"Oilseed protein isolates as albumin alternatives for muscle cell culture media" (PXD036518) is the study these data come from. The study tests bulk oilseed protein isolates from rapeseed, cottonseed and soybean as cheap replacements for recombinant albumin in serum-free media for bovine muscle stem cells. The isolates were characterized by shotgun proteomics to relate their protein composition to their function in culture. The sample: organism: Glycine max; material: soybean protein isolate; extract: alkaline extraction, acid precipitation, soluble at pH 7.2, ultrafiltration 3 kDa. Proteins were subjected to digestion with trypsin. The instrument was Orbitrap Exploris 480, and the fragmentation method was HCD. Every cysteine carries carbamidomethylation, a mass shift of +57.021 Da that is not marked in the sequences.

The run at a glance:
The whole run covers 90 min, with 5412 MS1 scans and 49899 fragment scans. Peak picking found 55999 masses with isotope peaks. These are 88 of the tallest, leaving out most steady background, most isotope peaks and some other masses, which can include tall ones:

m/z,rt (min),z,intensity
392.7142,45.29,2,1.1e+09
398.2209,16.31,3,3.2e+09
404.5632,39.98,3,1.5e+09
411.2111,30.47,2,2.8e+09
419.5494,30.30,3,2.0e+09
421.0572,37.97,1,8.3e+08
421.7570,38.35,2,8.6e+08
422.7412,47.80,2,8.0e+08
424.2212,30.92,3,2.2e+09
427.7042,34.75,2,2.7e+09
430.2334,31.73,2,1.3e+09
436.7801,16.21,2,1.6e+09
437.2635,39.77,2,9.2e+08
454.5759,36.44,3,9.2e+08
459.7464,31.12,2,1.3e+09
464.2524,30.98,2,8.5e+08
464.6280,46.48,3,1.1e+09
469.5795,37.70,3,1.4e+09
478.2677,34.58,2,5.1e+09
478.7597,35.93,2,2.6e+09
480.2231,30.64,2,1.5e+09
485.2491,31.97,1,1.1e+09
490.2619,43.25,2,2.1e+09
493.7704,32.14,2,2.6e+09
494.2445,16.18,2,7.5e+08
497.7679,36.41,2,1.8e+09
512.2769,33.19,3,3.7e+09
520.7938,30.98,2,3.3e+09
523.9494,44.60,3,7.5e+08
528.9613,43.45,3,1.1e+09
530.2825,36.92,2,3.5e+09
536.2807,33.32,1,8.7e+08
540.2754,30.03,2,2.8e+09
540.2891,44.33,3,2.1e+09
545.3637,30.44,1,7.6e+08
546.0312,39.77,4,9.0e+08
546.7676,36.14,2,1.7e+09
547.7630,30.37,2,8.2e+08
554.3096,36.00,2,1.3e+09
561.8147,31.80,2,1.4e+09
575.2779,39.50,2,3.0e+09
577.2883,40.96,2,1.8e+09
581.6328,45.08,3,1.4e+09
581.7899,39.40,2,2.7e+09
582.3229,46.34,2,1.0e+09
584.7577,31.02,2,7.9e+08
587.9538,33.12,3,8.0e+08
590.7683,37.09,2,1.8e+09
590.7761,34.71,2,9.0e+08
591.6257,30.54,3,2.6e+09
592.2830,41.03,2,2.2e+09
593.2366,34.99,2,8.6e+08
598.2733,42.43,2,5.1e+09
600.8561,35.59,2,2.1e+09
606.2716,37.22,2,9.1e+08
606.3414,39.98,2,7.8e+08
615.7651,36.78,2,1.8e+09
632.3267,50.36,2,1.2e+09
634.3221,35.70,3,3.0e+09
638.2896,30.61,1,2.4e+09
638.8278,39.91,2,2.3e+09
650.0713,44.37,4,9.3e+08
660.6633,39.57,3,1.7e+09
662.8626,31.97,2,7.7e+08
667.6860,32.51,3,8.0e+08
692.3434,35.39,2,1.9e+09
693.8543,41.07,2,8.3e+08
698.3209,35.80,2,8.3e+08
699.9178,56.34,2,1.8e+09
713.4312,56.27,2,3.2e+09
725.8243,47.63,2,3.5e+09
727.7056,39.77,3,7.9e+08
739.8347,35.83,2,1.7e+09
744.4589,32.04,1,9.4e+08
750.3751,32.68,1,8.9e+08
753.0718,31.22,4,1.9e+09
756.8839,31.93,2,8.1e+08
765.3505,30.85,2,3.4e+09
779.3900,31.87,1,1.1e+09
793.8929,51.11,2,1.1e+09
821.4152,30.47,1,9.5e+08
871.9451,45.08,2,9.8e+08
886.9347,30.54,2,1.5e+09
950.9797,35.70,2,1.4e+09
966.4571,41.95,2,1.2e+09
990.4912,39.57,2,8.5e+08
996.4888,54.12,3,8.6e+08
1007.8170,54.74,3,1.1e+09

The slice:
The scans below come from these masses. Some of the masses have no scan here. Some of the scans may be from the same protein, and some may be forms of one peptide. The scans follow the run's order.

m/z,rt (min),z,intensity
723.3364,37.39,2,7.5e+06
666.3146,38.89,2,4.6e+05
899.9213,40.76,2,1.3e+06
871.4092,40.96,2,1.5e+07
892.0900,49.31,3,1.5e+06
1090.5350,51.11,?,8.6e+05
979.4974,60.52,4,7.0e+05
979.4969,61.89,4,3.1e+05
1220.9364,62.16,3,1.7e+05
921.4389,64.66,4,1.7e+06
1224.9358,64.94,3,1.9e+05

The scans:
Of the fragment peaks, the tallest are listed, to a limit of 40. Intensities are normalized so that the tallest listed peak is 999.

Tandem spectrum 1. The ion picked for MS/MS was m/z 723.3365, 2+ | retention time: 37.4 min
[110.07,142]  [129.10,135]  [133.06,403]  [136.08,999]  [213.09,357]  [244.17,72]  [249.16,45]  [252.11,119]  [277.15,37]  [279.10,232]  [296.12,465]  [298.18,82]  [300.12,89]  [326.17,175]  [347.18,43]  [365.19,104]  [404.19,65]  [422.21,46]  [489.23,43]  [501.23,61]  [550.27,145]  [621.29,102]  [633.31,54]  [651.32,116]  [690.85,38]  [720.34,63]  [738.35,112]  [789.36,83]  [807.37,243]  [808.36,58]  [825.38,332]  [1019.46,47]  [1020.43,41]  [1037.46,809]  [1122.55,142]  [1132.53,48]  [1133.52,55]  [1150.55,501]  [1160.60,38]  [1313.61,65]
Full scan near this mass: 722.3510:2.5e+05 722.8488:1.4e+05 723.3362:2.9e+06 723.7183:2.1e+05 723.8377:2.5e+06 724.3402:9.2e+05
Marked peaks: immonium H 110.07 | y1 133.06 | immonium Y 136.08 | int PD 213.09 | int IY-CO 249.16 | b2 252.11 | int IY 277.15 | y2-NH3 279.10 | y2 296.12 | int SPD 300.12 | int PDI 326.17 | b3-H2O 347.18 | b3 365.19 | b8-H2O(2+) 404.19 | b4 422.21 | int PDIY 489.23 | b5 550.27 | y5 621.29 | b6-H2O 633.31 | b6 651.32 | b7-H2O 720.34 | b7 738.35 | b8-H2O 807.37 | b8-NH3 808.36 | b8 825.38 | b10-H2O 1019.46 | b10-NH3 1020.43 | b10 1037.46 | a11 1122.55 | b11-H2O 1132.53 | b11-NH3 1133.52 | b11 1150.55 | b12 1313.61
Plausible peptides: {"HNIGQTSSPDIYN": "very strong, 99%"}

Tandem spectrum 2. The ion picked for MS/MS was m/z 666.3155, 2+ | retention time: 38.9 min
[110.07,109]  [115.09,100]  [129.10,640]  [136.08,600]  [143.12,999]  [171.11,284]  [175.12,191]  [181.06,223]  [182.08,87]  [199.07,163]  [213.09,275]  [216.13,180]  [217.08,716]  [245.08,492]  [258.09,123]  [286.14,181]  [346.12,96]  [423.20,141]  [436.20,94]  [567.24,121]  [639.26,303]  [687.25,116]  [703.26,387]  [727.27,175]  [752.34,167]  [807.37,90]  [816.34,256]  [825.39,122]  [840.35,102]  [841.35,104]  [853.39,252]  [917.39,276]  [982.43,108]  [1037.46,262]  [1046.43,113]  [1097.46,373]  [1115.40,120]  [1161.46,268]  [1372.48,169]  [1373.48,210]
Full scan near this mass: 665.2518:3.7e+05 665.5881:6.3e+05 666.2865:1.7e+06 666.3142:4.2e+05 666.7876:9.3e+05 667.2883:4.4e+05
Relative to scan 1, the neutral mass is about 114.04 Da lighter. Recurring here: that scan's b8 and b10. Shifted by that mass: that scan's y2 to 182.08 (y1 here).
Marked peaks: immonium H 110.07 | immonium Y 136.08 | y1 182.08 | b8-H2O 807.37 | b8 825.39 | b10 1037.46
Plausible peptides: {"HNIGQTSSPDIY": "moderate, 70%"}

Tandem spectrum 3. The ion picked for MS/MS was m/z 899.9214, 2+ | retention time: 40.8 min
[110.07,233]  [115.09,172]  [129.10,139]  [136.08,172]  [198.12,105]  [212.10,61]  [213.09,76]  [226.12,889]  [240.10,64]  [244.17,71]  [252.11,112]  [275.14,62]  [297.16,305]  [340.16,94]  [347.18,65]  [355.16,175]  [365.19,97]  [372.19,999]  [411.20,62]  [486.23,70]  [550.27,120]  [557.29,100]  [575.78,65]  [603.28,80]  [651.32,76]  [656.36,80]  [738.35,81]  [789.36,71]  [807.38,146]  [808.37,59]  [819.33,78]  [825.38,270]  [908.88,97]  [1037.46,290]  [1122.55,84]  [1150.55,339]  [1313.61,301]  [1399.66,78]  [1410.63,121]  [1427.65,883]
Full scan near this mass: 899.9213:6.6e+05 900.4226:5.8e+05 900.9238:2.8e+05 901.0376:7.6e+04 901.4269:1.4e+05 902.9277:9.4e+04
Against scan 1, this peptide measures about 353.17 Da heavier. Recurring here: scan 1's b3, b5, b6, b7, b8, b10, b11 and b12. Shifted by that mass: that scan's y1 to 486.23 (y5 here).
Marked peaks: immonium H 110.07 | immonium Y 136.08 | int PQ-CO 198.12 | int NP 212.10 | int PD 213.09 | int PQ 226.12 | b2 252.11 | y3 275.14 | int PQA 297.16 | int NPQ 340.16 | b3-H2O 347.18 | y4-NH3 355.16 | b3 365.19 | y4 372.19 | int NPQA 411.20 | y5 486.23 | b5 550.27 | b11(2+) 575.78 | int PDIYN 603.28 | b6 651.32 | b7 738.35 | b8-H2O 807.38 | b8 825.38 | b10 1037.46 | a11 1122.55 | b11 1150.55 | b12 1313.61 | a13 1399.66 | b13-NH3 1410.63 | b13 1427.65
Plausible peptides: {"HNIGQTSSPDIYNPQAG": "very strong, 99%"}

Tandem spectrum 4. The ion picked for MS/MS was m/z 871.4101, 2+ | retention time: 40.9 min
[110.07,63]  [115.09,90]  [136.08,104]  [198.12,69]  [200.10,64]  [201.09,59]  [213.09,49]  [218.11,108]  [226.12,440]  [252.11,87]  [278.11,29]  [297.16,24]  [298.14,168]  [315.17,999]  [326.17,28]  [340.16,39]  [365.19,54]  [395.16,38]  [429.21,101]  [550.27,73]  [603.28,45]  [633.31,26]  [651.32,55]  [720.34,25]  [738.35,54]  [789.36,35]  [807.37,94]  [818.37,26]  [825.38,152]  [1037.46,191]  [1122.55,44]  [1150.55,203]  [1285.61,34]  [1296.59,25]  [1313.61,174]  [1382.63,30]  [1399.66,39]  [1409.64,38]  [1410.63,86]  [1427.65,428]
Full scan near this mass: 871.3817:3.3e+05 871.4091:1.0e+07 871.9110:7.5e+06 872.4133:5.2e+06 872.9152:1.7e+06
Relative to scan 3, this peptide measures about 57.02 Da lighter. The peaks in common include scan 3's b5, b6, b7, b8, b10, b11, b12 and b13. Shifted by that mass: scan 3's y3 to 218.11 (y2 here), y4 to 315.17 (y3 here), y5 to 429.21 (y4 here).
Marked peaks: immonium H 110.07 | immonium Y 136.08 | int PQ-CO 198.12 | y2-H2O 200.10 | y2-NH3 201.09 | int PD 213.09 | y2 218.11 | int PQ 226.12 | b2 252.11 | int YN 278.11 | y3-H2O 297.16 | y3-NH3 298.14 | y3 315.17 | int PDI 326.17 | int NPQ 340.16 | b3 365.19 | y4 429.21 | b5 550.27 | int PDIYN 603.28 | b6-H2O 633.31 | b6 651.32 | b7-H2O 720.34 | b7 738.35 | b8-H2O 807.37 | b15-NH3(2+) 818.37 | b8 825.38 | b10 1037.46 | a11 1122.55 | b11 1150.55 | a12 1285.61 | b12-NH3 1296.59 | b12 1313.61 | a13 1399.66 | b13-H2O 1409.64 | b13-NH3 1410.63 | b13 1427.65
Plausible peptides: {"HNIGQTSSPDIYNPQA": "very strong, 99%"}

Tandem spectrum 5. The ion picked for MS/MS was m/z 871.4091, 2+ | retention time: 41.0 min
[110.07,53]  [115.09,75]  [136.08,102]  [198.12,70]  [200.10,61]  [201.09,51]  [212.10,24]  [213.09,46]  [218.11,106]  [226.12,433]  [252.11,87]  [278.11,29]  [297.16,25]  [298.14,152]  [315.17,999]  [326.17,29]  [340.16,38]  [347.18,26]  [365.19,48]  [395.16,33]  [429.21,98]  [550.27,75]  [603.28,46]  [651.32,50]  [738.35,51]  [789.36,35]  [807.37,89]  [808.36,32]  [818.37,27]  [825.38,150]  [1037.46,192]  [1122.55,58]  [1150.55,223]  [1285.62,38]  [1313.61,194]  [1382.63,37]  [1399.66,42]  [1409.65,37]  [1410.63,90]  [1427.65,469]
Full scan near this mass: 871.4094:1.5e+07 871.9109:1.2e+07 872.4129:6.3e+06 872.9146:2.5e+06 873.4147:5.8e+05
The same precursor as scan 4 and at about the same time. Shared peaks include that scan's b8, b10, b11, b12, b13, y2, y3 and y4.
Marked peaks: immonium H 110.07 | immonium Y 136.08 | int PQ-CO 198.12 | y2-H2O 200.10 | y2-NH3 201.09 | int NP 212.10 | int PD 213.09 | y2 218.11 | int PQ 226.12 | b2 252.11 | int YN 278.11 | y3-H2O 297.16 | y3-NH3 298.14 | y3 315.17 | int PDI 326.17 | int NPQ 340.16 | b3-H2O 347.18 | b3 365.19 | y4 429.21 | b5 550.27 | int PDIYN 603.28 | b6 651.32 | b7 738.35 | b8-H2O 807.37 | b8-NH3 808.36 | b15-NH3(2+) 818.37 | b8 825.38 | b10 1037.46 | a11 1122.55 | b11 1150.55 | a12 1285.62 | b12 1313.61 | a13 1399.66 | b13-H2O 1409.65 | b13-NH3 1410.63 | b13 1427.65
Plausible peptides: {"HNIGQTSSPDIYNPQA": "very strong, 99%"}

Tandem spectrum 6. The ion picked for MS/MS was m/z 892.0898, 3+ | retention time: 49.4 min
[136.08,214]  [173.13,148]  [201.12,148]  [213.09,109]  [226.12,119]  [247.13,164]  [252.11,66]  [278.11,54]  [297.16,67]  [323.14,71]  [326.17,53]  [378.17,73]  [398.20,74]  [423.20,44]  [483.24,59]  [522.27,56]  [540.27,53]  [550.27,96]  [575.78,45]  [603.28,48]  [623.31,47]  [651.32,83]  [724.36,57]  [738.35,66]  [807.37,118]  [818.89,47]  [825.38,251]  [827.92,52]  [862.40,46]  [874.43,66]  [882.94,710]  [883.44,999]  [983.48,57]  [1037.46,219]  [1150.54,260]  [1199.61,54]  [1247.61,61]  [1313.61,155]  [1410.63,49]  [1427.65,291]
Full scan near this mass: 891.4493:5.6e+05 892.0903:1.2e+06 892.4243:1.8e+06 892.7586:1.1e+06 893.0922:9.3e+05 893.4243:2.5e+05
Against scan 3, the neutral mass is about 875.42 Da heavier. Shared peaks include scan 3's b6, b7, b8, b10, b11, b11(2+), b12 and b13. Shifted by that mass: that scan's y4 to 1247.61 (y13 here).
Marked peaks: immonium Y 136.08 | int VT-CO 173.13 | int VT 201.12 | int PD 213.09 | int PQ 226.12 | y2 247.13 | b2 252.11 | int YN 278.11 | int PQA 297.16 | int PDI 326.17 | int PQAGSV 540.27 | b5 550.27 | b11(2+) 575.78 | int PDIYN 603.28 | b6 651.32 | b7 738.35 | b8-H2O 807.37 | b8 825.38 | b16(2+) 862.40 | b10 1037.46 | b11 1150.54 | y13 1247.61 | b12 1313.61 | b13-NH3 1410.63 | b13 1427.65
Plausible peptides: {"HNIGQTSSPDIYNPQAGSVTTATSLD": "strong, 90%"}

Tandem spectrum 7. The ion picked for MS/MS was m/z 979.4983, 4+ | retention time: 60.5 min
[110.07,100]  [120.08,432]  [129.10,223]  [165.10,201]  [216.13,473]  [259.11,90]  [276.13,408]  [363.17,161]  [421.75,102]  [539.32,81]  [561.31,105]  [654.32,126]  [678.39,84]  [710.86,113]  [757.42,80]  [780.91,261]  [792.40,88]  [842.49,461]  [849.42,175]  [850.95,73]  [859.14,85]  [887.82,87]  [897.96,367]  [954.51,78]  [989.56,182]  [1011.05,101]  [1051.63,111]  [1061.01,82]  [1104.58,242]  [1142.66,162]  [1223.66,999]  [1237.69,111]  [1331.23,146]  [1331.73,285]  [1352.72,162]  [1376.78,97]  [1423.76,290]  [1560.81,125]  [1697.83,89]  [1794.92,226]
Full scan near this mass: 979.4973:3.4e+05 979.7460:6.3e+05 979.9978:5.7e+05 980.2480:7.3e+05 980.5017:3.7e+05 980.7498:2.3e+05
Marked peaks: immonium H 110.07 | immonium F 120.08 | y7(2+) 421.75 | y4 561.31 | b12(2+) 654.32 | b13(2+) 710.86 | y14-NH3(2+) 780.91 | b14(2+) 792.40 | y7 842.49 | b15(2+) 849.42 | y8 989.56 | b20-NH3(2+) 1061.01 | y9 1104.58 | y14-NH3 1560.81 | b15 1697.83
Plausible peptides: {"LRHN(+0.98)IGQTSSPDIYNPQAGSVTTATSLDFPALSWLR": "weak, 40%", "LRHNIGQ(+0.98)TSSPDIYNPQAGSVTTATSLDFPALSWLR": "very weak, 15%"}
The fragments leave the site open.

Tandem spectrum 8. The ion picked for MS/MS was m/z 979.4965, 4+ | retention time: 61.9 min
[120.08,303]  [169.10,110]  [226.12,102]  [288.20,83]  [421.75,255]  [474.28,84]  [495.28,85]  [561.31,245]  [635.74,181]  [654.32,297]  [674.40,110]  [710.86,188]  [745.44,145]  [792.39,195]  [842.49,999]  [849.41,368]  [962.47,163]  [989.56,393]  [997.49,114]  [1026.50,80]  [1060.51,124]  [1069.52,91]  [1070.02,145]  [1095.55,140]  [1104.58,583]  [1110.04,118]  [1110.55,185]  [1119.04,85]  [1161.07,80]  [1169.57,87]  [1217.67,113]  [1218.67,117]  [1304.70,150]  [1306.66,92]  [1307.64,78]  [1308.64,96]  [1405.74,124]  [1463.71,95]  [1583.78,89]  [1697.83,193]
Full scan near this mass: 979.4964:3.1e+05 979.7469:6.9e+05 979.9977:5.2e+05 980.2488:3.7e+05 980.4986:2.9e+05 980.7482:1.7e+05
Marked peaks: immonium F 120.08 | int PA 169.10 | int PQ 226.12 | y2 288.20 | y7(2+) 421.75 | y3 474.28 | y8(2+) 495.28 | y4 561.31 | b12(2+) 654.32 | y5 674.40 | b13(2+) 710.86 | y6 745.44 | b14(2+) 792.39 | y7 842.49 | b15(2+) 849.41 | y8 989.56 | b18(2+) 997.49 | b20-H2O(2+) 1060.51 | b20(2+) 1069.52 | b20(2+) iso1 1070.02 | b10 1095.55 | y9 1104.58 | b21-H2O(2+) 1110.04 | b21-H2O(2+) iso1 1110.55 | b21(2+) 1119.04 | b22-NH3(2+) 1161.07 | b22(2+) 1169.57 | y10 1217.67 | y10 iso1 1218.67 | y11 1304.70 | b12 1307.64 | b12 iso1 1308.64 | y12 1405.74 | b28(2+) 1463.71 | b14 1583.78 | b15 1697.83
Plausible peptides: {"LRHN(+0.98)IGQTSSPDIYNPQAGSVTTATSLDFPALSWLR": "moderate, 65%", "LRHNIGQ(+0.98)TSSPDIYNPQAGSVTTATSLDFPALSWLR": "very weak, 25%"}
The fragments leave the site open.

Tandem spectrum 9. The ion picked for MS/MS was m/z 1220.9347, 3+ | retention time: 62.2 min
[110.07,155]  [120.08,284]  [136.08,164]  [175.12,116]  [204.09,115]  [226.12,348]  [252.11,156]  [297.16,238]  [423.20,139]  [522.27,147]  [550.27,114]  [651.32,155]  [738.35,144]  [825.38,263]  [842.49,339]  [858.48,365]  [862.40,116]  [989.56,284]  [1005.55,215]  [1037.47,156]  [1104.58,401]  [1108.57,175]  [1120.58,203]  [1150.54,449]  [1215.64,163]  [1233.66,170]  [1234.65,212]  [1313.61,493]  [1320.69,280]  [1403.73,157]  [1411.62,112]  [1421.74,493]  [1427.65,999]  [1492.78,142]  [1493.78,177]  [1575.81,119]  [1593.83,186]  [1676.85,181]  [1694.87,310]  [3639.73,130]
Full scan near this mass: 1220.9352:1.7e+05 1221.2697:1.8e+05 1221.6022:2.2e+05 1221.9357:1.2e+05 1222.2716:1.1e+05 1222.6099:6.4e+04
Relative to scan 6, this peptide measures about 986.53 Da heavier. Shared peaks include that scan's b6, b7, b8, b10, b11, b12, b13 and b16(2+). Moved by the same mass: that scan's y2 to 1233.66 (y10 here).
Marked peaks: immonium H 110.07 | immonium F 120.08 | immonium Y 136.08 | y1 175.12 | int PQ 226.12 | b2 252.11 | int PQA 297.16 | b5 550.27 | b6 651.32 | b7 738.35 | b8 825.38 | y7 858.48 | b16(2+) 862.40 | y8 1005.55 | b10 1037.47 | y21-H2O(2+) 1108.57 | y9 1120.58 | b11 1150.54 | y10-H2O 1215.64 | y10 1233.66 | y10 iso1 1234.65 | b12 1313.61 | y11 1320.69 | y12-H2O 1403.73 | y12 1421.74 | b13 1427.65 | y13 1492.78 | y13 iso1 1493.78 | y14-H2O 1575.81 | y14 1593.83 | y15-H2O 1676.85 | y15 1694.87
Plausible peptides: {"HNIGQTSSPDIYNPQAGSVTTATSLDFPALSW(+15.99)LR": "weak, 60%", "HNIGQTSSPDIYNPQAGSVTTATSLDFP(+15.99)ALSWLR": "very weak, 10%"}
The fragments leave the site open.

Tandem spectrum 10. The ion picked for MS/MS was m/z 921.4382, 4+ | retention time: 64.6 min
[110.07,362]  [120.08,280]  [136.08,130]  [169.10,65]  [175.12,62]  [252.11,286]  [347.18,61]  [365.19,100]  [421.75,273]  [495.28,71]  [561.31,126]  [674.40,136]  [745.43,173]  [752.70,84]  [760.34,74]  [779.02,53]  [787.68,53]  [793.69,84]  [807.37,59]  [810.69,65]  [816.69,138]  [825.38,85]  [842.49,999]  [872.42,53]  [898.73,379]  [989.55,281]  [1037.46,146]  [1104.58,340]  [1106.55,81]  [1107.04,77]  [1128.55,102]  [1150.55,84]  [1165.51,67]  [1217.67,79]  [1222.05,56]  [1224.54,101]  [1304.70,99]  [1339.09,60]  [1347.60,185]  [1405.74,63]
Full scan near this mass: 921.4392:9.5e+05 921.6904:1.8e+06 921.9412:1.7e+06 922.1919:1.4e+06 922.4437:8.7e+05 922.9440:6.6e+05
Marked peaks: no assignments
Plausible peptides: no confident match

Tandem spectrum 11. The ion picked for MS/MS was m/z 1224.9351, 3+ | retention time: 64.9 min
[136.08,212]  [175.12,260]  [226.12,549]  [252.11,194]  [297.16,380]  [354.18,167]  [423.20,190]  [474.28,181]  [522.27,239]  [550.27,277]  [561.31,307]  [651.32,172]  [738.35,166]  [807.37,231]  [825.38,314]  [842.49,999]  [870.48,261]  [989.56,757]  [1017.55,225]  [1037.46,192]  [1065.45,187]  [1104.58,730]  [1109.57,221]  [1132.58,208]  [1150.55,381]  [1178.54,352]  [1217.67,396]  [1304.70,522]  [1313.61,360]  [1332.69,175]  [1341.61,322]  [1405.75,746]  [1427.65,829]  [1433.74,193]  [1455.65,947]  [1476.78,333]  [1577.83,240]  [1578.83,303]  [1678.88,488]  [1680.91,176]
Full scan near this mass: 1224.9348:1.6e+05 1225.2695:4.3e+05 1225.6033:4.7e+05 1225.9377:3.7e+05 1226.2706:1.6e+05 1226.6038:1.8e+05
Marked peaks: immonium Y 136.08 | y1 175.12 | int PQ 226.12 | b2 252.11 | int PQA 297.16 | int PQAG 354.18 | y3 474.28 | b5 550.27 | y4 561.31 | b6 651.32 | b7 738.35 | b8-H2O 807.37 | b8 825.38 | y7 842.49 | y8 989.56 | b10 1037.46 | y9 1104.58 | b11 1150.55 | y10 1217.67 | y11 1304.70 | b12 1313.61 | y12 1405.75 | b13 1427.65 | y13 1476.78 | y14 1577.83 | y14 iso1 1578.83 | y15 1678.88
Plausible peptides: {"HNIGQTSSPDIYNPQAGS(+27.99)VTTATSLDFPALSWLR": "weak, 50%"}

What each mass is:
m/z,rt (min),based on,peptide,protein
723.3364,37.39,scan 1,HNIGQTSSPDIYN,GY1
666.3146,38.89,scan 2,HNIGQTSSPDIY (uncertain),"GY1, if the peptide is right"
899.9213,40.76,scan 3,HNIGQTSSPDIYNPQAG,GY1
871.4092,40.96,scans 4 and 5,HNIGQTSSPDIYNPQA,GY1
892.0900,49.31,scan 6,HNIGQTSSPDIYNPQAGSVTTATSLD,GY1
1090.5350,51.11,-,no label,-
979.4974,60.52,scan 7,LRHN(+0.98)IGQTSSPDIYNPQAGSVTTATSLDFPALSWLR (only a guess),"GY1, if the peptide is right"
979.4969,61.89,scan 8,LRHN(+0.98)IGQTSSPDIYNPQAGSVTTATSLDFPALSWLR (site uncertain),GY1
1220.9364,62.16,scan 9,HNIGQTSSPDIYNPQAGSVTTATSLDFPALSW(+15.99)LR (uncertain),"GY1, if the peptide is right"
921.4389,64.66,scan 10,no label,-
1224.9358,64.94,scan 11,HNIGQTSSPDIYNPQAGS(+27.99)VTTATSLDFPALSWLR (only a guess),"GY1, if the peptide is right"

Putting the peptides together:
- Scans 1, 3, 4, 5, 6 and 8: 5 peptides of Glycinin G1 (GY1, P04776). These scans cover residues 321-356 of its 495 residues. Scans 2, 7, 9 and 11 may belong here too.